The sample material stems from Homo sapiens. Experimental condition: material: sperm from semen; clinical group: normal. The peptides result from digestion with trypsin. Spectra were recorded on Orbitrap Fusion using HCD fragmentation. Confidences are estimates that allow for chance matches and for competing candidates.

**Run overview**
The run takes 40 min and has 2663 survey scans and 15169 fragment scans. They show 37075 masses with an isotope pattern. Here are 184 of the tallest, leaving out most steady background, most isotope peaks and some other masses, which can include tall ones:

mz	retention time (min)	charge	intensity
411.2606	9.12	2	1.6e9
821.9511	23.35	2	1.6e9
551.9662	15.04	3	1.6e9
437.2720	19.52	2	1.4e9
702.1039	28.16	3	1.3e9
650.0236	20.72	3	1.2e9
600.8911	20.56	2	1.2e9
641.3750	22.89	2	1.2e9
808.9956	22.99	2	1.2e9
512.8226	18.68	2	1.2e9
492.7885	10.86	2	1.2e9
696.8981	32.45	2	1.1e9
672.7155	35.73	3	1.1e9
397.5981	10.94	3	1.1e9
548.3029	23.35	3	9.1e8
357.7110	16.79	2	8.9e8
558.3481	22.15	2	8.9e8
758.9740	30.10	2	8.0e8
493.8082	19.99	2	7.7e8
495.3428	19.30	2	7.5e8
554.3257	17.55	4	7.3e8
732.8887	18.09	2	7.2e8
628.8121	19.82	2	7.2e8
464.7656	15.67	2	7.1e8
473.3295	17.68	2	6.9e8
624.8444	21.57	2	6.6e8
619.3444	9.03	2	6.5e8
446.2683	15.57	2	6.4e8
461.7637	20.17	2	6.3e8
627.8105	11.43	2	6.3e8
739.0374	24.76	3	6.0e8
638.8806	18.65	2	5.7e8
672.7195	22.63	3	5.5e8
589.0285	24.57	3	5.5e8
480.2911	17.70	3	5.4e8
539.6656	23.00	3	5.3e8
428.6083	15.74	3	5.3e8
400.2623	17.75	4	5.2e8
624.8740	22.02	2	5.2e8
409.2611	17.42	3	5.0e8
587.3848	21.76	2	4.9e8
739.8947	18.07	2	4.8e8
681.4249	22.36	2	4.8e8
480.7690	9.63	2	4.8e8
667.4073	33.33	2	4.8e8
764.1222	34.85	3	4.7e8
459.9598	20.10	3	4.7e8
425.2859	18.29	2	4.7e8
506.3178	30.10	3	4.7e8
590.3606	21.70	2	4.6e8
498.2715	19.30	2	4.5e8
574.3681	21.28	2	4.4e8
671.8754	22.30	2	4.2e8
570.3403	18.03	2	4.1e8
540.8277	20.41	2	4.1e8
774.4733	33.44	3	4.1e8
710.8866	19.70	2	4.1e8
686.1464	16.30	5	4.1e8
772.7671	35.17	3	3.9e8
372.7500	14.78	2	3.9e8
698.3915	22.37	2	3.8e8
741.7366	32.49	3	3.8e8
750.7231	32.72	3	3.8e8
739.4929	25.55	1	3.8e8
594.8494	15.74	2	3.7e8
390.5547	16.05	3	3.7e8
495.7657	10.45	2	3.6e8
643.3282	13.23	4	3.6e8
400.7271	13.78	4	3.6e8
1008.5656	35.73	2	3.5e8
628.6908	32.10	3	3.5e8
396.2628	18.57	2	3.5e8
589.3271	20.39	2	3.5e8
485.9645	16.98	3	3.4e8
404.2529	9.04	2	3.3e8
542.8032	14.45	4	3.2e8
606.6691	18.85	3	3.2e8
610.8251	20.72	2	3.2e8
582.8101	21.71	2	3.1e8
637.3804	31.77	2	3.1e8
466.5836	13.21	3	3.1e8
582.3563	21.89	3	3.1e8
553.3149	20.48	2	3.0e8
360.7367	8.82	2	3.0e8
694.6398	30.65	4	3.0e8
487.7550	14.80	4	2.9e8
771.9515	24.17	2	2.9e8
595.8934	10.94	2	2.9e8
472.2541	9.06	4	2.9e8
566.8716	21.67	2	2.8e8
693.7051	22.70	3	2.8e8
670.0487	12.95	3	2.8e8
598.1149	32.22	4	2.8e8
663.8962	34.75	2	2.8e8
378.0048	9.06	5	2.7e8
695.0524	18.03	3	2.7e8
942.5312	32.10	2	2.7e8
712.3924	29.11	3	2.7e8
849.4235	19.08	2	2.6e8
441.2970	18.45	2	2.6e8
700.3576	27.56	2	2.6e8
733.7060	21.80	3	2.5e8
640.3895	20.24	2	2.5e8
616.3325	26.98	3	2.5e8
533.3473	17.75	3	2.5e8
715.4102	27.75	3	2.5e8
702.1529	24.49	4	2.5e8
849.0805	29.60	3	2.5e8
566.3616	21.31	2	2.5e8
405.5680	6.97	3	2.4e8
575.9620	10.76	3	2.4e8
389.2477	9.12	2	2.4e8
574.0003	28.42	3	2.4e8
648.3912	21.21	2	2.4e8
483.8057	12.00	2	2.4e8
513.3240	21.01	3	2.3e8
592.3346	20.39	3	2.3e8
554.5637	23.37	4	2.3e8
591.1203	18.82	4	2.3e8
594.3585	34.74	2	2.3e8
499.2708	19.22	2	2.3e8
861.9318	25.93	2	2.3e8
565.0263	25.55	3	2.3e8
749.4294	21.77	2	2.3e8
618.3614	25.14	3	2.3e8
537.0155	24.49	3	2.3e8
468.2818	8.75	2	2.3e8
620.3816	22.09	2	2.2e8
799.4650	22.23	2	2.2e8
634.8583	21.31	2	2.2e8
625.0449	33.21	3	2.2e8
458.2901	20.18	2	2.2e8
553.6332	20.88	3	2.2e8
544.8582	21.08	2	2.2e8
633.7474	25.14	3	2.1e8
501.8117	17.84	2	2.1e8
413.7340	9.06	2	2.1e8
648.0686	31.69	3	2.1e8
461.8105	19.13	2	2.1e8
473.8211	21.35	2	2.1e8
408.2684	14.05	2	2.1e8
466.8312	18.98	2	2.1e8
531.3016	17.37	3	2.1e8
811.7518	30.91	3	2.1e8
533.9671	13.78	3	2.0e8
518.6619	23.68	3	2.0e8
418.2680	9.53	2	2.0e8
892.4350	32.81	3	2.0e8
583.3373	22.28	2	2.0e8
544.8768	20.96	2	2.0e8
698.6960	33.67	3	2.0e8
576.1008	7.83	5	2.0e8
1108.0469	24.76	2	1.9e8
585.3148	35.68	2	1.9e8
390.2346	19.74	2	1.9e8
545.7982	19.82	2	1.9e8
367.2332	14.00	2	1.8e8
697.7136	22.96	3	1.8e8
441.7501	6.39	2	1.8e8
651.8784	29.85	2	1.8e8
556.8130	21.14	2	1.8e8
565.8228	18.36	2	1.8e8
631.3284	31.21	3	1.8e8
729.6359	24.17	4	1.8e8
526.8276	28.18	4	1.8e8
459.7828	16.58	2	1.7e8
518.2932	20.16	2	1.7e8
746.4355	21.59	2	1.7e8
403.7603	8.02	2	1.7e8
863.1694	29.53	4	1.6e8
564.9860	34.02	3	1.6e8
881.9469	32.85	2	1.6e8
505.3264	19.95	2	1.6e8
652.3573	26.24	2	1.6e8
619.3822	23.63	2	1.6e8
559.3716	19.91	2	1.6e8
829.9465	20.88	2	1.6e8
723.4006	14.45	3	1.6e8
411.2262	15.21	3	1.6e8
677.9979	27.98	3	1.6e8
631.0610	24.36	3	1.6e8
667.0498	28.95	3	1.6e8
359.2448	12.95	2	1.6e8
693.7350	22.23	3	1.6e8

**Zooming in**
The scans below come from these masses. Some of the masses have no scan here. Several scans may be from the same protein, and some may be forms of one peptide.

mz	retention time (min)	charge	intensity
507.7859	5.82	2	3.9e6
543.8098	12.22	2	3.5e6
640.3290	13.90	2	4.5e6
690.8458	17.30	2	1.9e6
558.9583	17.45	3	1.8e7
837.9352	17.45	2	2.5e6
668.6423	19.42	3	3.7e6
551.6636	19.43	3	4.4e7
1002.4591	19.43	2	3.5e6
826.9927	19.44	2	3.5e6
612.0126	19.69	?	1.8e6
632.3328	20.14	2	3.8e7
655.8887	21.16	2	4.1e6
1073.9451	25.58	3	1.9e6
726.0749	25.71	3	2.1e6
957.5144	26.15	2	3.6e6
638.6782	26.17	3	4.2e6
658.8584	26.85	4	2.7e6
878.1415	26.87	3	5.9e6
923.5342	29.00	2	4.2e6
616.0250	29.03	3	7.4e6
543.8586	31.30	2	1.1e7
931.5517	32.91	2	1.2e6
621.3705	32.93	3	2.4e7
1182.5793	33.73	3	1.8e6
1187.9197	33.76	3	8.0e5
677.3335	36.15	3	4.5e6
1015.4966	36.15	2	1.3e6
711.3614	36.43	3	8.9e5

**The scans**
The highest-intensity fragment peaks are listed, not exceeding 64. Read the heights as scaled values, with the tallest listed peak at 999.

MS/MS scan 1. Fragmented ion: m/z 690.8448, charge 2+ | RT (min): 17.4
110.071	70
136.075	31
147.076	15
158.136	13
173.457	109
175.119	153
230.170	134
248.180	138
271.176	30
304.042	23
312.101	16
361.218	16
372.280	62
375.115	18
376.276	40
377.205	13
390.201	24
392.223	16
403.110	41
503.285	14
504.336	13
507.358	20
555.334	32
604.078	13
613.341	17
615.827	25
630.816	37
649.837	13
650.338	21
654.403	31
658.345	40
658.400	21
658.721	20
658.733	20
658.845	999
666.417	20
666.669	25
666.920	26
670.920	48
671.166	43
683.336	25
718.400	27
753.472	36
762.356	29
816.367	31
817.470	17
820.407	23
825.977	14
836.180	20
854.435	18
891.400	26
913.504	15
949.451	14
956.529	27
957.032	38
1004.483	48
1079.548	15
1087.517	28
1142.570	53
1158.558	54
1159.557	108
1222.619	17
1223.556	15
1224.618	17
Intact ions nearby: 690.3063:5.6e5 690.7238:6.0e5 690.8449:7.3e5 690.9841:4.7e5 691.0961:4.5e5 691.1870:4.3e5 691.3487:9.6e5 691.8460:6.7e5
Peak identities: 175.119 y1; 230.170 cleaved tag; 377.205 b1; 555.334 b3-CH4SO; 654.403 b4-CH4SO; 658.845 parent-CH4SO++; 718.400 b4; 753.472 b5-CH4SO; 762.356 y6; 817.470 b5; 891.400 y7; 913.504 b6-CH4SO; 1004.483 y8; 1142.570 b8-CH4SO
Call: [TMT6plex]-M[Oxidation]IEVVC[Carbamidomethyl]NDR (confidence 90%)
Source protein: Ubiquitin-like protein 5 (UBL5, Q9BZL1)

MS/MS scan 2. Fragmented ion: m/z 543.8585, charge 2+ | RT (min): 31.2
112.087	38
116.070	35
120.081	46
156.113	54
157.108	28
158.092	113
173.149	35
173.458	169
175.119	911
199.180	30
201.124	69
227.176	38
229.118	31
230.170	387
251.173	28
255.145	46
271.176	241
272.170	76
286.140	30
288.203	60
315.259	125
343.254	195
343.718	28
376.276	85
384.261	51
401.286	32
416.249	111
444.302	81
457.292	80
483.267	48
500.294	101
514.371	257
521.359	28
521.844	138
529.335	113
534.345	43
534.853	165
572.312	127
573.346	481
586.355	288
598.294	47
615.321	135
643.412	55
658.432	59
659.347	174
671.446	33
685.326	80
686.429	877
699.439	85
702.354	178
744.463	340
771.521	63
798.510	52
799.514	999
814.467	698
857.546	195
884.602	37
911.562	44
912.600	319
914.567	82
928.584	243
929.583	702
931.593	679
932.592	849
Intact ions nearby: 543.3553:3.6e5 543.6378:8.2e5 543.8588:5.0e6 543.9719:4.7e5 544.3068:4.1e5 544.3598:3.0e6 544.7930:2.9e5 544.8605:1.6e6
Peak identities: 112.087 imm(R-NH3); 157.108 y1-H2O; 158.092 y1-NH3; 175.119 y1; 199.180 LL-CO internal; 227.176 LL internal; 230.170 cleaved tag; 271.176 y2-NH3; 288.203 y2; 315.259 a1; 343.254 b1; 384.261 y3-NH3; 401.286 y3; 444.302 b2; 514.371 y4; 534.853 parent-H2O++; 573.346 b3; 643.412 y5; 658.432 a4; 686.429 b4; 744.463 y6; 771.521 a5; 799.514 b5; 884.602 a6; 912.600 b6
Call: [TMT6plex]-LTELLLR (confidence 99%)
Source protein: NADPH:adrenodoxin oxidoreductase, mitochondrial (FDXR, P22570) (or a close relative)

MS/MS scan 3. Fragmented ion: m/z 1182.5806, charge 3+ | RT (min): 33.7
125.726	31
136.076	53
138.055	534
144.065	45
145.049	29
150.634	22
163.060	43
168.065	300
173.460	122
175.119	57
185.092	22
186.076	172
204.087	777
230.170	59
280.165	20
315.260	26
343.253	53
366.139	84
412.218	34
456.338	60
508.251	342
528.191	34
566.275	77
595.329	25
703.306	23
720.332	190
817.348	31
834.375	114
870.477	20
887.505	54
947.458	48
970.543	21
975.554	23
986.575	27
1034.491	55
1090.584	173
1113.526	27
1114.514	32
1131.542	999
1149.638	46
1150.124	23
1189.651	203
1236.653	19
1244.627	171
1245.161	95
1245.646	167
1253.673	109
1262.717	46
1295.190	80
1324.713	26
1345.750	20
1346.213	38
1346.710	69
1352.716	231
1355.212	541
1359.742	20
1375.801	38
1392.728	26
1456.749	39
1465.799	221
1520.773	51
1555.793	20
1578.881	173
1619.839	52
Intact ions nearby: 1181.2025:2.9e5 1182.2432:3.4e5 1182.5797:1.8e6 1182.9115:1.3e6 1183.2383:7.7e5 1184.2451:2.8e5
Peak identities: 136.076 imm(Y); 138.055 oxonium HexNAc fragment; 144.065 oxonium HexNAc fragment; 168.065 oxonium HexNAc-2H2O; 175.119 y1; 185.092 PS internal; 186.076 oxonium HexNAc-H2O; 204.087 oxonium HexNAc; 230.170 cleaved tag; 315.260 a1; 343.253 b1; 366.139 oxonium HexHexNAc; 412.218 PSLN internal; 456.338 b2; 508.251 y4; 528.191 oxonium Hex2HexNAc; 566.275 y10++; 703.306 y6-NH3; 720.332 y6; 817.348 y7-NH3; 834.375 y7; 870.477 b6-NH3; 887.505 b6; 947.458 y8; 986.575 b7; 1034.491 y9; 1113.526 y10-H2O; 1114.514 y10-NH3; 1131.542 y10; 1149.638 b8; 1244.627 y11; 1253.673 Y0++; 1262.717 b9; 1355.212 Y1++; 1375.801 b10; 1456.749 Y2++; 1520.773 y13; 1619.839 y14
Call: [TMT6plex]-LLN[Glycan:HexNAc2Hex3Fuc1]TTDVYLLPSLNPDGFER picked at isotope +1 (confidence 90%)
Source protein: Carboxypeptidase D (CPD, O75976)

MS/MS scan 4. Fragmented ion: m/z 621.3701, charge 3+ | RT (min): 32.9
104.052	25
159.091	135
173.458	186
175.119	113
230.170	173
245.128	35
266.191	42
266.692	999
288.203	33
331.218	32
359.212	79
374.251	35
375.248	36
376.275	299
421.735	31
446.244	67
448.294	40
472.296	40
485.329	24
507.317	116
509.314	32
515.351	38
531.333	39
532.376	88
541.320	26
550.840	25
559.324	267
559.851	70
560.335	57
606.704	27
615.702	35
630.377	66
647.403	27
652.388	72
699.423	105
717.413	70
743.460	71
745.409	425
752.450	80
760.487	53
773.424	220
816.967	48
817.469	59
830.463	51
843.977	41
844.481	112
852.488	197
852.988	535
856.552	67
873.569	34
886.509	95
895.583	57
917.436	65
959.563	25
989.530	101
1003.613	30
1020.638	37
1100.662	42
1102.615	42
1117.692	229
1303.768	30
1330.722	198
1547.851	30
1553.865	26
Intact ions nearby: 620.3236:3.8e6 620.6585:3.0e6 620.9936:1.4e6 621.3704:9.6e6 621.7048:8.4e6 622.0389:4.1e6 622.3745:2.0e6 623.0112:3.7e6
Peak identities: 159.091 imm(W); 175.119 y1; 230.170 cleaved tag; 245.128 PF internal; 266.692 y2++; 331.218 a1; 359.212 b1; 446.244 b2; 515.351 y2-NH3; 531.333 a3; 532.376 y2; 541.320 b3-H2O; 550.840 y7-NH3++; 559.324 b3; 630.377 y3-NH3; 647.403 y3; 652.388 y8++; 717.413 a4; 743.460 y4-NH3; 745.409 b4; 752.450 y10++; 760.487 y4; 856.552 y5-NH3; 873.569 y5; 989.530 b6; 1003.613 y6-NH3; 1020.638 y6; 1100.662 y7-NH3; 1102.615 b7; 1117.692 y7; 1303.768 y8; 1330.722 b9
Call: [TMT6plex]-ESLWPFLIDK[TMT6plex]R (confidence 99%)
Source protein: Methionine adenosyltransferase 2 subunit beta (MAT2B, Q9NZL9)

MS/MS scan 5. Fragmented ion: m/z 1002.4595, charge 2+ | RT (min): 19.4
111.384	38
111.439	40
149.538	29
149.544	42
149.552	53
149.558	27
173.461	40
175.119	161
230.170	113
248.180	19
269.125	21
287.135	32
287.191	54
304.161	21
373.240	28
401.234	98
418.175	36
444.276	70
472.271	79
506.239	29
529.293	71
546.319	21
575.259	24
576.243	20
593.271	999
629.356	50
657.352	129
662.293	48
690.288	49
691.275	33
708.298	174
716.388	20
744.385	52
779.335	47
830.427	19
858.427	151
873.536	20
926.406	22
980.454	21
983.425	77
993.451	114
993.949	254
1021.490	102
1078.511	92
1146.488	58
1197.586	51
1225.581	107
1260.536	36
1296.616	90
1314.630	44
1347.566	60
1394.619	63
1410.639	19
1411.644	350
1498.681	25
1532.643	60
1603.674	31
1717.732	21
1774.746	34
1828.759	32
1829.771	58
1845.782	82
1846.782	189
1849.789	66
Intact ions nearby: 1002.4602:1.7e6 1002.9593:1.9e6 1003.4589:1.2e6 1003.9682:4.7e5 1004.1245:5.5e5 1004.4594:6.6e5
Peak identities: 175.119 y1; 230.170 cleaved tag; 287.135 y2-NH3; 287.191 b1; 304.161 y2; 373.240 a2; 401.234 b2; 418.175 y3-NH3; 444.276 a3; 472.271 b3; 506.239 y4; 529.293 b4; 575.259 y5-H2O; 576.243 y5-NH3; 593.271 y5; 629.356 a5; 657.352 b5; 690.288 y6-H2O; 691.275 y6-NH3; 708.298 y6; 716.388 a6; 744.385 b6; 779.335 y7; 830.427 a7; 858.427 b7; 926.406 y8; 983.425 y9; 993.451 parent-H2O++; 993.949 parent-NH3++; 1021.490 b8; 1078.511 b9; 1146.488 y10; 1197.586 a10; 1225.581 b10; 1260.536 y11; 1296.616 b11; 1347.566 y12; 1394.619 b12-NH3; 1411.644 b12; 1498.681 b13; 1532.643 y14; 1603.674 y15; 1717.732 y16
Call: [TMT6plex]-GNAGQSNYGFAN[Deamidated]SAMER (confidence 99%)
Source protein: Fatty acid synthase (FASN, P49327)

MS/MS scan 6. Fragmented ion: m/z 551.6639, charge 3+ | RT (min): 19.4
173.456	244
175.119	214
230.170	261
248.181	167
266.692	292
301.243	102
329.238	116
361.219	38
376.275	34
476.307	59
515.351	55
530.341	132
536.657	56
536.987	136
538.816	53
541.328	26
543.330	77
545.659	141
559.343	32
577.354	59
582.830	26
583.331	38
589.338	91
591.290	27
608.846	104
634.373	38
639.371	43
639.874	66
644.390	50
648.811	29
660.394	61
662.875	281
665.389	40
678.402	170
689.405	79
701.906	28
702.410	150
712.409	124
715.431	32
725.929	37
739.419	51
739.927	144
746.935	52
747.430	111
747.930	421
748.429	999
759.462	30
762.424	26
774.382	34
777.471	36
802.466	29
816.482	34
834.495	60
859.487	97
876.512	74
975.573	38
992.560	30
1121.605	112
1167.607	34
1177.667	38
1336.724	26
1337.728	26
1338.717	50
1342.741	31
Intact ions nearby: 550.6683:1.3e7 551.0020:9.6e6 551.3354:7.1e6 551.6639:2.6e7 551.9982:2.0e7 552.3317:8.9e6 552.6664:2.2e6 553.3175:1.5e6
Peak identities: 175.119 y1; 230.170 cleaved tag; 266.692 y2++; 301.243 a1; 329.238 b1; 476.307 b2; 515.351 y2-NH3; 538.816 y8++; 545.659 parent-H2O+++; 559.343 b3-H2O; 577.354 b3; 589.338 y9++; 644.390 y3-NH3; 660.394 b4-H2O; 662.875 y10++; 678.402 b4; 715.431 y4-NH3; 739.927 b10++; 759.462 b5-H2O; 777.471 b5; 802.466 y5-NH3; 816.482 b6-H2O; 834.495 b6; 859.487 y6-NH3; 876.512 y6; 975.573 y7; 992.560 b8; 1121.605 b9; 1177.667 y9
Call: [TMT6plex]-VFTTVGSAEK[TMT6plex]R (confidence 99%)
Source protein: Fatty acid synthase (FASN, P49327)

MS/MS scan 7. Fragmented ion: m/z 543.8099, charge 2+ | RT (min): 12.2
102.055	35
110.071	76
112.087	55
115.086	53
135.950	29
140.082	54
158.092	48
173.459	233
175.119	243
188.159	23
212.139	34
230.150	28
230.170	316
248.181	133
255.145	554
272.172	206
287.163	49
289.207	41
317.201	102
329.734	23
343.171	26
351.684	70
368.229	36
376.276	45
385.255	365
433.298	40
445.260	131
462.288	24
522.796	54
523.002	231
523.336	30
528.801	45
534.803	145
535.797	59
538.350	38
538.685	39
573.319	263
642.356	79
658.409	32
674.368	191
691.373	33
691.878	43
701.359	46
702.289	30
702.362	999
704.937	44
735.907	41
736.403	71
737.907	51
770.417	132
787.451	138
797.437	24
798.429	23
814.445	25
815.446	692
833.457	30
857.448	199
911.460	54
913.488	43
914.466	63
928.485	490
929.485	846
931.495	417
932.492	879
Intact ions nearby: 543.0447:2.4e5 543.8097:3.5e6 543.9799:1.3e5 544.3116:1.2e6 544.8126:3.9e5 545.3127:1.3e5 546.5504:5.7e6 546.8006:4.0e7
Peak identities: 102.055 imm(E); 112.087 imm(R-NH3); 158.092 y1-NH3; 175.119 y1; 230.170 cleaved tag; 255.145 y2-NH3; 272.172 y2; 289.207 a1; 317.201 b1; 368.229 y3-NH3; 385.255 y3; 445.260 b2; 534.803 parent-H2O++; 573.319 b3; 642.356 y5; 674.368 a4; 702.362 b4; 770.417 y6; 787.451 a5; 797.437 b5-H2O; 815.446 b5
Call: [TMT6plex]-SQQELPR (confidence 99%)
Source protein: Fatty acid synthase (FASN, P49327)

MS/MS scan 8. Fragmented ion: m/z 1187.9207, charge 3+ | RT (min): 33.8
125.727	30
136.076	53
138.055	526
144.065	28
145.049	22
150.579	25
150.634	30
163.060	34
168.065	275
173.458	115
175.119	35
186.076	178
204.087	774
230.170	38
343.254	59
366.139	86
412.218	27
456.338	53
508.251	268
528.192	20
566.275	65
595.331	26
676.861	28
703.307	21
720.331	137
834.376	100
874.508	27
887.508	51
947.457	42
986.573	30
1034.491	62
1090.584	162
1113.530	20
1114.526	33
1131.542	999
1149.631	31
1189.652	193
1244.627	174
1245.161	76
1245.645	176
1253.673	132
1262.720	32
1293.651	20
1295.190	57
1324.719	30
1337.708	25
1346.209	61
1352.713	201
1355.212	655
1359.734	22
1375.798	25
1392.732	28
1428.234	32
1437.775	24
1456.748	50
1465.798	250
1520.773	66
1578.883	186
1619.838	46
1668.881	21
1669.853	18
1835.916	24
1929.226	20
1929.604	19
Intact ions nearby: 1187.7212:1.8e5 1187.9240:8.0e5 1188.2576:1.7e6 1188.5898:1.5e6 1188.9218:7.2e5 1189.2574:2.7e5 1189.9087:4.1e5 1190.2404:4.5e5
Peak identities: 136.076 imm(Y); 138.055 oxonium HexNAc fragment; 144.065 oxonium HexNAc fragment; 168.065 oxonium HexNAc-2H2O; 175.119 y1; 186.076 oxonium HexNAc-H2O; 204.087 oxonium HexNAc; 230.170 cleaved tag; 343.254 b1; 366.139 oxonium HexHexNAc; 412.218 PSLN internal; 456.338 b2; 508.251 y4; 528.192 oxonium Hex2HexNAc; 566.275 y10++; 703.307 y6-NH3; 720.331 y6; 834.376 y7; 887.508 b6; 947.457 y8; 986.573 b7; 1034.491 y9; 1113.530 y10-H2O; 1114.526 y10-NH3; 1131.542 y10; 1149.631 b8; 1244.627 y11; 1253.673 Y0++; 1262.720 b9; 1355.212 Y1++; 1375.798 b10; 1456.748 Y2++; 1520.773 y13; 1619.838 y14; 1835.916 y16
Call: [TMT6plex]-LLNTTDVYLLPSLNPDGFER, glycosylated (about 1054 Da of glycan, composition uncertain), taking the precursor as the M+1 isotope peak (confidence 90%)
Source protein: Carboxypeptidase D (CPD, O75976)

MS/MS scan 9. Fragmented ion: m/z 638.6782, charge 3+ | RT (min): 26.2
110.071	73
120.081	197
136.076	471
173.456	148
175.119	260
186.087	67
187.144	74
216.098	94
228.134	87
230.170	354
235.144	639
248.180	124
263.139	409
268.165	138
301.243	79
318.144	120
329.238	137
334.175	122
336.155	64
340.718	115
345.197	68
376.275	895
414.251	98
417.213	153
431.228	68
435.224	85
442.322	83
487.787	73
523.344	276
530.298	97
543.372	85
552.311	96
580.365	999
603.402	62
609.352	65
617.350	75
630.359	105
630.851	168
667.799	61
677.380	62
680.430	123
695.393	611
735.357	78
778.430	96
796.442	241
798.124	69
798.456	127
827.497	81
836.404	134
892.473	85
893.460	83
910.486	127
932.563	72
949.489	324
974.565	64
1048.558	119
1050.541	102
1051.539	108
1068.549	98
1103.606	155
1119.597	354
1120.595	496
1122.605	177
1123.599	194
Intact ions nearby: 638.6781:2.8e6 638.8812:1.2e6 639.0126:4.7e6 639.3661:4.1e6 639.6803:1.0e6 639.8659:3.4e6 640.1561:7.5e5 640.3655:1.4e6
Peak identities: 120.081 imm(F); 136.076 imm(Y); 186.087 NA internal; 216.098 TN internal; 228.134 LN internal; 230.170 cleaved tag; 235.144 a2; 263.139 b2; 318.144 YAT-H2O internal; 334.175 b3; 336.155 YAT internal; 376.275 y1; 417.213 b4-H2O; 435.224 b4; 523.344 y2; 530.298 b5-H2O; 580.365 y3; 677.380 y4-H2O; 695.393 y4; 778.430 y5-H2O; 796.442 y5; 892.473 y6-H2O; 893.460 y6-NH3; 910.486 y6; 1050.541 y8-H2O; 1051.539 y8-H2O isotope; 1068.549 y8
Call: VYATILNAGTNTDGFK[TMT6plex] (confidence 99%)
Source protein: Fatty acid synthase (FASN, P49327)

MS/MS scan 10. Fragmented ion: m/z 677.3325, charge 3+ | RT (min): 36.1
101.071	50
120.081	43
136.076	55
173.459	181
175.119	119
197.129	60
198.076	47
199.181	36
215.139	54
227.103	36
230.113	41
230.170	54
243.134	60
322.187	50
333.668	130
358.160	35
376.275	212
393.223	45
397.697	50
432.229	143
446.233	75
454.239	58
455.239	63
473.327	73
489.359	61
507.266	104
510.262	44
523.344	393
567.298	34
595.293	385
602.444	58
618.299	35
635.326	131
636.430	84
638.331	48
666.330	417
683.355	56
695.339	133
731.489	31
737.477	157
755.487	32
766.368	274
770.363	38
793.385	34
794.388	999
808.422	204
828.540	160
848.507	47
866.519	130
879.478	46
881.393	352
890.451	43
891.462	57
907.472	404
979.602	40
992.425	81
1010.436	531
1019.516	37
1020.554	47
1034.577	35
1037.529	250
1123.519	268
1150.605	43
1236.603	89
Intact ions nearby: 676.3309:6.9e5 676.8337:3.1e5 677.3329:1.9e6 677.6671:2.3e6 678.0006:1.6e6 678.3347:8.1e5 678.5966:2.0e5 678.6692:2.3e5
Peak identities: 101.071 imm(Q); 120.081 imm(F); 136.076 imm(Y); 175.119 y1; 215.139 LE-CO internal; 230.170 cleaved tag; 243.134 LE internal; 322.187 y2; 358.160 LED internal; 393.223 y3; 432.229 b2; 507.266 y4; 567.298 a3; 595.293 b3; 618.299 y5-NH3; 635.326 y5; 638.331 a4; 666.330 b4; 766.368 y6; 794.388 b5; 879.478 a6; 881.393 y7; 890.451 b6-NH3; 907.472 b6; 992.425 y8-H2O; 1010.436 y8; 1020.554 b7; 1123.519 y9; 1236.603 y10
Call: [TMT6plex]-SDYAQLLEDMQNAFR (confidence 99%)
Source protein: V-type proton ATPase catalytic subunit A (ATP6V1A, P38606)

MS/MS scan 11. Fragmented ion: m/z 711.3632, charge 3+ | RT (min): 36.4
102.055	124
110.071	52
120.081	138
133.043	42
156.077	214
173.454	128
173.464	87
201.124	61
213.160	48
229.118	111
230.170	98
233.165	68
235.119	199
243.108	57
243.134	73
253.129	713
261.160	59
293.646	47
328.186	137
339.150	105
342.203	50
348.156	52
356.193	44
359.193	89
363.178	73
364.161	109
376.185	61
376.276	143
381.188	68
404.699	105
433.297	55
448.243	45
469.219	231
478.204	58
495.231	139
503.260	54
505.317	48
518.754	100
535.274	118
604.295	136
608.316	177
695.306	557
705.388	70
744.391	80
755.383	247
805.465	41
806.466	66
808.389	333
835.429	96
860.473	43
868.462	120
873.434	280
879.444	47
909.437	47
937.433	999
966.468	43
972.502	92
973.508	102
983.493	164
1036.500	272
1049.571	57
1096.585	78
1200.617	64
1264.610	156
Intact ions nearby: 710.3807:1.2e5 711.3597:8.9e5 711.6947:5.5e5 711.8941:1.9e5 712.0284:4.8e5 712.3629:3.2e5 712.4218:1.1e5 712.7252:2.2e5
Peak identities: 102.055 imm(E); 110.071 imm(H); 120.081 imm(F); 133.043 imm(C(cam)); 156.077 y1; 201.124 EV-CO internal; 213.160 VL internal; 229.118 EV internal; 230.170 cleaved tag; 233.165 LF-CO internal; 235.119 y2-H2O; 243.108 NQ internal; 243.134 LE internal; 253.129 y2; 261.160 LF internal; 328.186 VLD internal; 342.203 LEV internal; 356.193 LNQ internal; 363.178 y3-H2O; 364.161 y3-NH3; 376.185 DLF internal; 381.188 y3; 448.243 b2; 478.204 y4-NH3; 495.231 y4; 503.260 FLNQ internal; 535.274 b3; 608.316 y5; 695.306 b4; 744.391 b5-CH4SO; 755.383 y6; 808.389 b5; 868.462 y7; 873.434 b6-CH4SO; 909.437 a6; 937.433 b6; 966.468 y8-NH3; 972.502 b7-CH4SO; 973.508 b7-CH4SO isotope; 983.493 y8; 1036.500 b7; 1096.585 y9; 1200.617 b9-CH4SO; 1264.610 b9
Call: [TMT6plex]-M[Oxidation]ASC[Carbamidomethyl]LEVLDLFLNQPH (confidence 99%)
Source protein: Fatty acid synthase (FASN, P49327)

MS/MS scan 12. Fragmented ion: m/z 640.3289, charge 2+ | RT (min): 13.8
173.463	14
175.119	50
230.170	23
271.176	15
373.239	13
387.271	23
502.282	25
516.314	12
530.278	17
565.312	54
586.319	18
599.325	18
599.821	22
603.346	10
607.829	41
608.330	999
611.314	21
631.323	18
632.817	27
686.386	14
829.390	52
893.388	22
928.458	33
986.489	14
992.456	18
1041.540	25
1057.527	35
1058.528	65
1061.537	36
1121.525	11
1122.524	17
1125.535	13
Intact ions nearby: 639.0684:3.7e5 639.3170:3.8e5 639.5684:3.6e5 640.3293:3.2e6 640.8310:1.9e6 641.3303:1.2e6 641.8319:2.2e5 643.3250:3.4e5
Peak identities: 175.119 y1; 230.170 cleaved tag; 271.176 y2-NH3; 373.239 a2; 387.271 y3; 502.282 a3; 516.314 y4; 530.278 b3; 586.319 y5-NH3; 603.346 y5; 608.330 parent-CH4SO++; 631.323 parent-H2O++; 686.386 y6-CH4SO; 829.390 b6-CH4SO; 893.388 b6; 928.458 b7-CH4SO; 992.456 b7; 1041.540 b8-CH4SO
Call: [TMT6plex]-GNEM[Oxidation]SEVLR (confidence 90%)
Source protein: V-type proton ATPase catalytic subunit A (ATP6V1A, P38606)

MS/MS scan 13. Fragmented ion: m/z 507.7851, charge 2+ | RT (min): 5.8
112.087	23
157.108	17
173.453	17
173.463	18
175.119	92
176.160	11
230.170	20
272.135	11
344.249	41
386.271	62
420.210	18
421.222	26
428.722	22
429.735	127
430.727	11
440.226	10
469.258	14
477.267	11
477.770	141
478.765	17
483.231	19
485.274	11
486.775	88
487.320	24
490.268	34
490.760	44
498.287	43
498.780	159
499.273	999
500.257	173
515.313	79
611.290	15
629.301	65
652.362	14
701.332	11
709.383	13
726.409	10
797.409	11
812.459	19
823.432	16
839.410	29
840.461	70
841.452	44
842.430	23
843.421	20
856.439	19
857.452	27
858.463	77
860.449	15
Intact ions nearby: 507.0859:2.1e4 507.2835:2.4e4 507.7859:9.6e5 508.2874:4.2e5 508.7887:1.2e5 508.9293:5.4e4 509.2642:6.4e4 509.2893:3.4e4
Peak identities: 112.087 imm(R-NH3); 157.108 y1-H2O; 175.119 y1; 230.170 cleaved tag; 272.135 y2-NH3; 386.271 b1; 483.231 y5-NH3; 487.320 a2; 498.287 b2-NH3; 498.780 parent-H2O++; 499.273 parent-NH3++; 500.257 y5; 515.313 b2; 611.290 y6-H2O; 629.301 y6; 652.362 b4-NH3; 709.383 b5-NH3; 726.409 b5; 812.459 a6; 823.432 b6-NH3; 840.461 b6
Call: [TMT6plex]-REPGGNR (confidence 98%)
Source protein: Fatty acid synthase (FASN, P49327)

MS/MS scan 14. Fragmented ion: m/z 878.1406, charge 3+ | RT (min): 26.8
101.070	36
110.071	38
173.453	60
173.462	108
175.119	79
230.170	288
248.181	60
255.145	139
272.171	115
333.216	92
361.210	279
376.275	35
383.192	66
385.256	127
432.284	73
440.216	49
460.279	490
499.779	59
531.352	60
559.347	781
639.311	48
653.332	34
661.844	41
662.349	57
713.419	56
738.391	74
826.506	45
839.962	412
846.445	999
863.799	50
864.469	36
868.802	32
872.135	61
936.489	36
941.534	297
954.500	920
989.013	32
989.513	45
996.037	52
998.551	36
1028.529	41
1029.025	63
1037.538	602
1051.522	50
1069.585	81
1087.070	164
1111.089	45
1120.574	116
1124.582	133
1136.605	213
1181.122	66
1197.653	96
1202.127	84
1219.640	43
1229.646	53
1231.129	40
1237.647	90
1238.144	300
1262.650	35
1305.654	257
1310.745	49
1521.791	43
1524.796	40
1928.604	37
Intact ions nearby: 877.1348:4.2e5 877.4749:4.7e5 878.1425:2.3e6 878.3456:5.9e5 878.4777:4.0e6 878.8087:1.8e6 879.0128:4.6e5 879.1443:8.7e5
Compared with scan 7, the neutral mass is about 1545.79 Da heavier. Shared peaks include scan 7's y1, y2 and y3.
Peak identities: 101.070 imm(Q); 175.119 y1; 230.170 cleaved tag; 255.145 y2-NH3; 272.171 y2; 333.216 a1; 361.210 b1; 383.192 PGLD internal; 385.256 y3; 432.284 a2; 440.216 PGLDG internal; 460.279 b2; 531.352 a3; 559.347 b3; 653.332 y11-NH3++; 661.844 y11++; 662.349 y11++ isotope; 713.419 b5; 826.506 b6; 839.962 b14++; 846.445 y15++; 872.135 parent-H2O+++; 936.489 y8-H2O; 941.534 b7; 954.500 y8; 989.013 y18++; 989.513 y18++ isotope; 996.037 b17++; 998.551 b8; 1028.529 y19-H2O++; 1029.025 y19-NH3++; 1037.538 y19++; 1051.522 y9-H2O; 1069.585 b9; 1087.070 y20++; 1124.582 b19++; 1136.605 y21++; 1181.122 b20++; 1197.653 b10; 1229.646 b21++; 1305.654 y11-NH3; 1310.745 b11
Call: [TMT6plex]-MVVPGLDGAQIPRDPSQQELPR (confidence 99%)
Source protein: Fatty acid synthase (FASN, P49327)

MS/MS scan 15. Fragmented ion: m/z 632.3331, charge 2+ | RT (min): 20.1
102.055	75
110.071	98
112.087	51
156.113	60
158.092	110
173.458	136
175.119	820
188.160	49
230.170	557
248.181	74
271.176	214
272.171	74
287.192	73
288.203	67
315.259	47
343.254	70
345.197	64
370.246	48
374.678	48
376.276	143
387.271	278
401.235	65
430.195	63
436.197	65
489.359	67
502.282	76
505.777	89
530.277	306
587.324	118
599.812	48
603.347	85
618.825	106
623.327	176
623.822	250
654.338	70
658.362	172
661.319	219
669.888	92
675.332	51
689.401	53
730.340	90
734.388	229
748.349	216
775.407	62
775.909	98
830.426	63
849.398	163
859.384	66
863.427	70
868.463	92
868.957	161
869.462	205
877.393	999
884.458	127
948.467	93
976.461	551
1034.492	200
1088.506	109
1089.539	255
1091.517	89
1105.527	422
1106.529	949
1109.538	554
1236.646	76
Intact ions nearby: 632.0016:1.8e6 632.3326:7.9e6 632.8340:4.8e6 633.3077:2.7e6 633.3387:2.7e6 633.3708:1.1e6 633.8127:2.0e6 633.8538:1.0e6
Against scan 12, the neutral mass is about 15.99 Da lighter. The peaks in common include that scan's b3, y1, y3 and y5. Shifted by that mass: scan 12's b6 to 877.393, b7 to 976.461.
Peak identities: 102.055 imm(E); 112.087 imm(R-NH3); 158.092 y1-NH3; 175.119 y1; 230.170 cleaved tag; 271.176 y2-NH3; 287.192 b1; 288.203 y2; 370.246 y3-NH3; 387.271 y3; 401.235 b2; 502.282 a3; 530.277 b3; 603.347 y5; 623.327 parent-H2O++; 623.822 parent-NH3++; 661.319 b4; 730.340 b5-H2O; 734.388 y6; 748.349 b5; 849.398 a6; 859.384 b6-H2O; 863.427 y7; 877.393 b6; 948.467 a7; 976.461 b7; 1089.539 b8
Call: [TMT6plex]-GNEMSEVLR (confidence 99%)
Source protein: V-type proton ATPase catalytic subunit A (ATP6V1A, P38606)

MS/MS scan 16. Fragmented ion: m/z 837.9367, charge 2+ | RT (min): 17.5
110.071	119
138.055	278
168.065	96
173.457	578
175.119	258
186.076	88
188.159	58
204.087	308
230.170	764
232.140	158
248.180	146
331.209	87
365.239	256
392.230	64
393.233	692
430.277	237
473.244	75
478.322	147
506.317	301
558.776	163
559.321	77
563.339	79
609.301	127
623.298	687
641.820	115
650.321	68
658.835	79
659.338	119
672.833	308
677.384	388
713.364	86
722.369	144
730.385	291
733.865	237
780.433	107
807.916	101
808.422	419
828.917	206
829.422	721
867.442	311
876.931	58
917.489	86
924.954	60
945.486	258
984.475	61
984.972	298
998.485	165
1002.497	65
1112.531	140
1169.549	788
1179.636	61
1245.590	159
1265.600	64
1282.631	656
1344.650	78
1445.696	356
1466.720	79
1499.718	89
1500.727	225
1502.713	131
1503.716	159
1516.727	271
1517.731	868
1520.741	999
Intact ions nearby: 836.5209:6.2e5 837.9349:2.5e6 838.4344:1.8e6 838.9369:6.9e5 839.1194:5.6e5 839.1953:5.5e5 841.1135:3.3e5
Peak identities: 110.071 imm(H); 175.119 y1; 230.170 cleaved tag; 232.140 y2; 331.209 y3; 365.239 a1; 393.233 b1; 430.277 y4; 473.244 b6++; 478.322 a2; 506.317 b2; 558.776 b8++; 559.321 y5; 563.339 b3; 623.298 b9++; 641.820 y12++; 672.833 b10++; 677.384 b4; 713.364 y7-NH3; 722.369 b11++; 730.385 y7; 780.433 a5; 808.422 b5; 829.422 parent-NH3++; 867.442 y8; 917.489 a6; 945.486 b6; 998.485 y9; 1002.497 b7; 1112.531 y10; 1169.549 y11; 1245.590 b9; 1265.600 y12-NH3; 1282.631 y12; 1344.650 b10
Call: [TMT6plex]-YIGNMHGNEVVGR (confidence 99%)
Source protein: Carboxypeptidase D (CPD, O75976)

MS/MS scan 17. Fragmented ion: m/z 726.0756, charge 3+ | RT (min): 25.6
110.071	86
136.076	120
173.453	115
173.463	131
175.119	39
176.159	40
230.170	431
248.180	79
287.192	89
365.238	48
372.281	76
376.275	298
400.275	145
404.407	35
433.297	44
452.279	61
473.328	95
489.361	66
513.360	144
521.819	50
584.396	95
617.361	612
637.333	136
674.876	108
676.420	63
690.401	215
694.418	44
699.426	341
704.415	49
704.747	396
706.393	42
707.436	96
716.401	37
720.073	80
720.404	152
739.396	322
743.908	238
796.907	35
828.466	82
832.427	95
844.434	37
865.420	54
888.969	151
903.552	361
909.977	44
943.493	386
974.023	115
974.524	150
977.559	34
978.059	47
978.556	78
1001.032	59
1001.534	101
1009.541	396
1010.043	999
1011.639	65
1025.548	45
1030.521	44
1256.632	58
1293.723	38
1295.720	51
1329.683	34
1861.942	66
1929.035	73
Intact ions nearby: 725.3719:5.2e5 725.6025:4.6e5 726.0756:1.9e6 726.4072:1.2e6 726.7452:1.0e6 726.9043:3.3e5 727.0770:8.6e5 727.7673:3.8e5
Peak identities: 230.170 cleaved tag; 287.192 b1; 372.281 a2; 376.275 y1; 400.275 b2; 452.279 y5++; 489.361 y2; 513.360 b3; 521.819 y6-NH3++; 584.396 b4; 617.361 y8++; 637.333 b10++; 674.876 y9++; 690.401 y3-NH3; 699.426 b5; 720.073 parent-H2O+++; 720.404 parent-H2O+++ isotope; 739.396 y10++; 796.907 y11++; 828.466 b6; 832.427 y12++; 844.434 b13++; 888.969 y13++; 903.552 y5; 943.493 b7; 1030.521 b8; 1256.632 b10-NH3
Call: [TMT6plex]-GILADEDSSRPVW[Dioxidation]LK[TMT6plex] (confidence 90%)
Source protein: Fatty acid synthase (FASN, P49327)

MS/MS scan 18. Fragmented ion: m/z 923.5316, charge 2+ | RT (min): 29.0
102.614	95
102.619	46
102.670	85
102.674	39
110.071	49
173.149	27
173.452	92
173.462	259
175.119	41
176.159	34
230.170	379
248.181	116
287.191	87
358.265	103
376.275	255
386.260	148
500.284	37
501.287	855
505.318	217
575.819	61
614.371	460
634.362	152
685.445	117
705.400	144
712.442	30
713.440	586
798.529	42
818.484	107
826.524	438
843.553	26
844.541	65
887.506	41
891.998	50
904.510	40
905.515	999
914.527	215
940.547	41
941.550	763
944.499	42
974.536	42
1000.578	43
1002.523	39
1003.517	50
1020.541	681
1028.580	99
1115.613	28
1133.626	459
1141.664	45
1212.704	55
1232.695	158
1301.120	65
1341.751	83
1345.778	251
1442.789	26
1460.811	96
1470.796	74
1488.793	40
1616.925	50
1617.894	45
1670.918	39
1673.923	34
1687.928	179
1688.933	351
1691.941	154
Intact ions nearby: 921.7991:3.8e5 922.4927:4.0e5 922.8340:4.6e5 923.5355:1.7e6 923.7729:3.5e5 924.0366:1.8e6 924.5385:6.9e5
Peak identities: 230.170 cleaved tag; 287.191 b1; 358.265 a2; 376.275 y1; 386.260 b2; 501.287 b3; 505.318 y2; 614.371 b4; 634.362 y3; 685.445 a5; 705.400 y4; 713.440 b5; 798.529 a6; 818.484 y5; 826.524 b6; 887.506 y6-H2O; 905.515 y6; 914.527 parent-H2O++; 941.550 b7; 1002.523 y7-H2O; 1003.517 y7-NH3; 1020.541 y7; 1028.580 b8; 1115.613 y8-H2O; 1133.626 y8; 1141.664 b9; 1212.704 b10; 1232.695 y9; 1341.751 b11; 1345.778 y10; 1442.789 y11-H2O; 1460.811 y11; 1470.796 b12
Call: [TMT6plex]-GVDLVLN[Deamidated]SLAEEK[TMT6plex] (confidence 99%)
Source protein: Fatty acid synthase (FASN, P49327)

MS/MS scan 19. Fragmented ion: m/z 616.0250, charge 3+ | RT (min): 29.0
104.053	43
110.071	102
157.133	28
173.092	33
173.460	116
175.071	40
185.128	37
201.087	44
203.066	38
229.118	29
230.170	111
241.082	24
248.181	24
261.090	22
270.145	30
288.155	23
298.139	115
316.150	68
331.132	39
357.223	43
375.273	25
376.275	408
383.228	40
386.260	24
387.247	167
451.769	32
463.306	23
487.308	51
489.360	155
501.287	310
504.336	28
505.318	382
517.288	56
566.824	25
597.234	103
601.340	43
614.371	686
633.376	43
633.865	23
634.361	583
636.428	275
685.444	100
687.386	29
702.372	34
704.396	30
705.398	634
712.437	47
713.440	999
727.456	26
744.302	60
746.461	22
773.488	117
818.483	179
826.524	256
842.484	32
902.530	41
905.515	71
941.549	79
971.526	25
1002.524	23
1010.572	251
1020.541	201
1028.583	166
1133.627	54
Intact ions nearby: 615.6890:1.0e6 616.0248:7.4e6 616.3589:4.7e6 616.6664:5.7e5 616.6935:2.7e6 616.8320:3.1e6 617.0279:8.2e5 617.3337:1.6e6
Same neutral mass as scan 18, in a different charge state and at about the same time. Recurring here: scan 18's y1, y2, y3, y4, y5, y6, y7 and y8.
Peak identities: 157.133 LA-CO internal; 173.092 AE-CO internal; 175.071 N[Deamidated]S-CO internal; 185.128 LA internal; 201.087 AE internal; 203.066 N[Deamidated]S internal; 229.118 DL internal; 230.170 cleaved tag; 298.139 LN[Deamidated]S-H2O internal; 316.150 LN[Deamidated]S internal; 376.275 y1; 386.260 b2; 487.308 y2-H2O; 501.287 b3; 505.318 y2; 614.371 b4; 634.361 y3; 685.444 a5; 687.386 y4-H2O; 705.398 y4; 713.440 b5; 818.483 y5; 826.524 b6; 905.515 y6; 941.549 b7; 1002.524 y7-H2O; 1010.572 b8-H2O; 1020.541 y7; 1028.583 b8; 1133.627 y8
Call: [TMT6plex]-GVDLVLN[Deamidated]SLAEEK[TMT6plex] (confidence 99%)
Source protein: Fatty acid synthase (FASN, P49327)

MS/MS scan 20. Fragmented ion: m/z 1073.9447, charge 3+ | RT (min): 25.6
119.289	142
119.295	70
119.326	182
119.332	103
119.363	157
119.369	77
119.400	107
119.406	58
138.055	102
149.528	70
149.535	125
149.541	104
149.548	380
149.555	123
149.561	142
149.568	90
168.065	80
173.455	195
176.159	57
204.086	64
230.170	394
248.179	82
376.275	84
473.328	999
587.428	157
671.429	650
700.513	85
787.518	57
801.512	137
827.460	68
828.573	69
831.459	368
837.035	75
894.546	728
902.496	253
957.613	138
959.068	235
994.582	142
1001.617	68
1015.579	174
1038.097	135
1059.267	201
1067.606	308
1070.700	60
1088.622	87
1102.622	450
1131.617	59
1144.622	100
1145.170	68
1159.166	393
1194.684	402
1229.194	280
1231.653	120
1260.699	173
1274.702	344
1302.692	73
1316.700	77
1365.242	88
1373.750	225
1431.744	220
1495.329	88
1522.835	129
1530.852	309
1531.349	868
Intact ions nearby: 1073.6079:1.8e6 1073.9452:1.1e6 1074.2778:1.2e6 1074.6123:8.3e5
Peak identities: 230.170 cleaved tag; 376.275 y1; 473.328 y2; 587.428 b1; 671.429 y4; 700.513 b2; 801.512 b8++; 828.573 b3; 831.459 y5; 837.035 b9++; 894.546 b10++; 902.496 y6; 957.613 b4; 959.068 b11++; 994.582 b12++; 1015.579 y7; 1038.097 b13++; 1067.606 parent-H2O+++; 1070.700 b5; 1102.622 b14++; 1131.617 y17++; 1144.622 y8; 1159.166 b15++; 1194.684 b16++; 1231.653 y9; 1274.702 b17++; 1302.692 y10; 1316.700 y20++; 1365.242 b19-NH3++; 1373.750 b19++; 1431.744 y11
Call: [TMT6plex]-K[TMT6plex]LQELSSK[TMT6plex]ADEASELAC[Carbamidomethyl]PTPK[TMT6plex] picked at isotope +1 (confidence 99%)
Source protein: Fatty acid synthase (FASN, P49327)

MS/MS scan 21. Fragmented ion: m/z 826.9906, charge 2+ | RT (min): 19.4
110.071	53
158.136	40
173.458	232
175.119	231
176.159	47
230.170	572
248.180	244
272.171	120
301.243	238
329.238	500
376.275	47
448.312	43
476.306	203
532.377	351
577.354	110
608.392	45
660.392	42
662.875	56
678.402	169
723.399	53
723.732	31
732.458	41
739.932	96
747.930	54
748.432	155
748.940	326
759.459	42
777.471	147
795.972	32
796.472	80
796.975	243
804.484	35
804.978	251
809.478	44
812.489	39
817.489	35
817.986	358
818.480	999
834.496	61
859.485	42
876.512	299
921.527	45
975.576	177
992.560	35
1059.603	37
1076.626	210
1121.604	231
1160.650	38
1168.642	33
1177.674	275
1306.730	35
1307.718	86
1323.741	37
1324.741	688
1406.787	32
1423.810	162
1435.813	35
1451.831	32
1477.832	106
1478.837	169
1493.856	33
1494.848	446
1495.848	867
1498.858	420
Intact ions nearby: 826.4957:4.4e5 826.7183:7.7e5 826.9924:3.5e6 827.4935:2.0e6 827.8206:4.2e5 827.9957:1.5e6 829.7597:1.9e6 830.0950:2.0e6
The same neutral mass as scan 6, at another charge and at about the same time. Shared peaks include scan 6's b8, b9, b10++, y1, y6, y7, y9 and y10++.
Peak identities: 175.119 y1; 230.170 cleaved tag; 301.243 a1; 329.238 b1; 448.312 a2; 476.306 b2; 532.377 y2; 577.354 b3; 660.392 b4-H2O; 662.875 y10++; 678.402 b4; 732.458 y4; 739.932 b10++; 759.459 b5-H2O; 777.471 b5; 817.986 parent-H2O++; 818.480 parent-NH3++; 834.496 b6; 859.485 y6-NH3; 876.512 y6; 921.527 b7; 975.576 y7; 992.560 b8; 1059.603 y8-NH3; 1076.626 y8; 1121.604 b9; 1160.650 y9-NH3; 1177.674 y9; 1306.730 y10-H2O; 1307.718 y10-NH3; 1324.741 y10
Call: [TMT6plex]-VFTTVGSAEK[TMT6plex]R (confidence 99%)
Source protein: Fatty acid synthase (FASN, P49327)

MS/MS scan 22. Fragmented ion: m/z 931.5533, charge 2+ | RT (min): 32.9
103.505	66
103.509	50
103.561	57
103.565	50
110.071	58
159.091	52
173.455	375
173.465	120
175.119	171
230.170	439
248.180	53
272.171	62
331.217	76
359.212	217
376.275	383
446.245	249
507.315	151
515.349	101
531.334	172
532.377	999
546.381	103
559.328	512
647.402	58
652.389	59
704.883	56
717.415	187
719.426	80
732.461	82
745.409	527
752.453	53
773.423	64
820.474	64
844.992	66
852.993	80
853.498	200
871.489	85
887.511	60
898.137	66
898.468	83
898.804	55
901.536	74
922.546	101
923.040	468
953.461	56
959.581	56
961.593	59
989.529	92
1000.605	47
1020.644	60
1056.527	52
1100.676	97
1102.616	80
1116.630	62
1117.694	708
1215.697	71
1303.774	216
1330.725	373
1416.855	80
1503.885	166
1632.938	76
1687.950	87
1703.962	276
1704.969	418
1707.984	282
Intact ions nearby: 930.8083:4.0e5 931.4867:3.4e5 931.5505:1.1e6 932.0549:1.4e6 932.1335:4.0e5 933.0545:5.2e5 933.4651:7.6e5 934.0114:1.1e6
Same neutral mass as scan 4, in a different charge state and at about the same time. The peaks in common include scan 4's y1, y2, y3, y6, y7, y8, y8++ and y10++.
Peak identities: 159.091 imm(W); 175.119 y1; 230.170 cleaved tag; 331.217 a1; 359.212 b1; 446.245 b2; 515.349 y2-NH3; 531.334 a3; 532.377 y2; 559.328 b3; 647.402 y3; 652.389 y8++; 717.415 a4; 745.409 b4; 752.453 y10++; 922.546 parent-H2O++; 923.040 parent-NH3++; 989.529 b6; 1020.644 y6; 1100.676 y7-NH3; 1102.616 b7; 1117.694 y7; 1215.697 b8; 1303.774 y8; 1330.725 b9; 1416.855 y9; 1503.885 y10
Call: [TMT6plex]-ESLWPFLIDK[TMT6plex]R (confidence 99%)
Source protein: Methionine adenosyltransferase 2 subunit beta (MAT2B, Q9NZL9)

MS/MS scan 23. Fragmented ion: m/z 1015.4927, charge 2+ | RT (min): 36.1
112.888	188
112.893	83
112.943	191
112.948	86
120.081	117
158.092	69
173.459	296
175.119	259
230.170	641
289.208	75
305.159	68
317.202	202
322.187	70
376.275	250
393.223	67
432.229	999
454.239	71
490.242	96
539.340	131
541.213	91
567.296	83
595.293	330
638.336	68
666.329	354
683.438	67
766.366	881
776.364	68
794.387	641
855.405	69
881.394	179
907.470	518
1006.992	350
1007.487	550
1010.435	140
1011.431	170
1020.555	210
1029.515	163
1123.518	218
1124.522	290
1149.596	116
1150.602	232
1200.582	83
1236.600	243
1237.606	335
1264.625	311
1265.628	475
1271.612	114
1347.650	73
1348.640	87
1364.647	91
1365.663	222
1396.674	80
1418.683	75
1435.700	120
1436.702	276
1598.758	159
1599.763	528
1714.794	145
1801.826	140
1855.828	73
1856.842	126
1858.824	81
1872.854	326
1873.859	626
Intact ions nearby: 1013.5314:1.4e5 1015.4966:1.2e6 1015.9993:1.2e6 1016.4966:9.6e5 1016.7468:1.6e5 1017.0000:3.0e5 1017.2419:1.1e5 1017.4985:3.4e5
Same neutral mass as scan 10, at another charge and at about the same time. Shared peaks include that scan's y1, y2, y3, y6, y7, y8, y9 and y10.
Peak identities: 120.081 imm(F); 158.092 y1-NH3; 175.119 y1; 230.170 cleaved tag; 289.208 a1; 305.159 y2-NH3; 317.202 b1; 322.187 y2; 393.223 y3; 432.229 b2; 490.242 y4-NH3; 567.296 a3; 595.293 b3; 638.336 a4; 666.329 b4; 766.366 y6; 794.387 b5; 881.394 y7; 907.470 b6; 1010.435 y8; 1011.431 y8 isotope; 1020.555 b7; 1123.518 y9; 1124.522 y9 isotope; 1149.596 b8; 1236.600 y10; 1237.606 y10 isotope; 1264.625 b9; 1265.628 b9 isotope; 1418.683 y12-NH3; 1435.700 y12; 1598.758 y13
Call: [TMT6plex]-SDYAQLLEDMQNAFR (confidence 99%)
Source protein: V-type proton ATPase catalytic subunit A (ATP6V1A, P38606)

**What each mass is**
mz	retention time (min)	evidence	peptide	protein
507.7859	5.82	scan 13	[TMT6plex]-REPGGNR	FASN
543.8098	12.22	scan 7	[TMT6plex]-SQQELPR	FASN
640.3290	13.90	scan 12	[TMT6plex]-GNEM[Oxidation]SEVLR	ATP6V1A
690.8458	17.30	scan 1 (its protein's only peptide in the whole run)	[TMT6plex]-M[Oxidation]IEVVC[Carbamidomethyl]NDR	UBL5 (rests on one peptide)
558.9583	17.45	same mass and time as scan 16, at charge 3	[TMT6plex]-YIGNMHGNEVVGR	CPD
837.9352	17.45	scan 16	[TMT6plex]-YIGNMHGNEVVGR	CPD
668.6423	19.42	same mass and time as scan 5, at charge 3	[TMT6plex]-GNAGQSNYGFAN[Deamidated]SAMER	FASN
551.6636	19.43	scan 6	[TMT6plex]-VFTTVGSAEK[TMT6plex]R	FASN
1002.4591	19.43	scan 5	[TMT6plex]-GNAGQSNYGFAN[Deamidated]SAMER	FASN
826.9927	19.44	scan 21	[TMT6plex]-VFTTVGSAEK[TMT6plex]R	FASN
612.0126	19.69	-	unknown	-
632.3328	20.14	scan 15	[TMT6plex]-GNEMSEVLR	ATP6V1A
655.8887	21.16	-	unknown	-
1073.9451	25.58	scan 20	[TMT6plex]-K[TMT6plex]LQELSSK[TMT6plex]ADEASELAC[Carbamidomethyl]PTPK[TMT6plex] picked at isotope +1	FASN
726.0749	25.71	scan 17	[TMT6plex]-GILADEDSSRPVW[Dioxidation]LK[TMT6plex]	FASN
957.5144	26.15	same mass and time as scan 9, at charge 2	VYATILNAGTNTDGFK[TMT6plex]	FASN
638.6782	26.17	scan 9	VYATILNAGTNTDGFK[TMT6plex]	FASN
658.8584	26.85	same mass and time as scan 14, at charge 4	[TMT6plex]-MVVPGLDGAQIPRDPSQQELPR	FASN
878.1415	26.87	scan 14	[TMT6plex]-MVVPGLDGAQIPRDPSQQELPR	FASN
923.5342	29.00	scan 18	[TMT6plex]-GVDLVLN[Deamidated]SLAEEK[TMT6plex]	FASN
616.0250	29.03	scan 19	[TMT6plex]-GVDLVLN[Deamidated]SLAEEK[TMT6plex]	FASN
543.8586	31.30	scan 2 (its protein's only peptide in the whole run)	[TMT6plex]-LTELLLR	FDXR (or a close relative) (rests on one peptide)
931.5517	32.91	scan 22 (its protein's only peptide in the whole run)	[TMT6plex]-ESLWPFLIDK[TMT6plex]R	MAT2B (rests on one peptide)
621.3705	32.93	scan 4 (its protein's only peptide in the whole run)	[TMT6plex]-ESLWPFLIDK[TMT6plex]R	MAT2B (rests on one peptide)
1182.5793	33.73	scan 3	[TMT6plex]-LLN[Glycan:HexNAc2Hex3Fuc1]TTDVYLLPSLNPDGFER picked at isotope +1	CPD
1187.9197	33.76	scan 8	[TMT6plex]-LLNTTDVYLLPSLNPDGFER, glycosylated (about 1054 Da of glycan, composition uncertain), taking the precursor as the M+1 isotope peak	CPD
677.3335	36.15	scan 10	[TMT6plex]-SDYAQLLEDMQNAFR	ATP6V1A
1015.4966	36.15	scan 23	[TMT6plex]-SDYAQLLEDMQNAFR	ATP6V1A
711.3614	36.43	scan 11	[TMT6plex]-M[Oxidation]ASC[Carbamidomethyl]LEVLDLFLNQPH	FASN

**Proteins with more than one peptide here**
- Scans 3, 8 and 16: 2 peptides of Carboxypeptidase D (CPD, O75976). These scans cover residues 170-189 and 559-571 of its 1380 residues.
- Scans 5, 6, 7, 9, 11, 13, 14, 17, 18, 19, 20 and 21: 10 peptides of Fatty acid synthase (FASN, P49327). These scans cover residues 242-257, 1159-1180, 1430-1444, 1462-1468, 1695-1705, 1740-1752, 2027-2043, 2088-2103 and 2186-2206 of its 2511 residues.
- Scans 10, 12, 15 and 23: 2 peptides of V-type proton ATPase catalytic subunit A (ATP6V1A, P38606). These scans cover residues 281-289 and 599-613 of its 617 residues.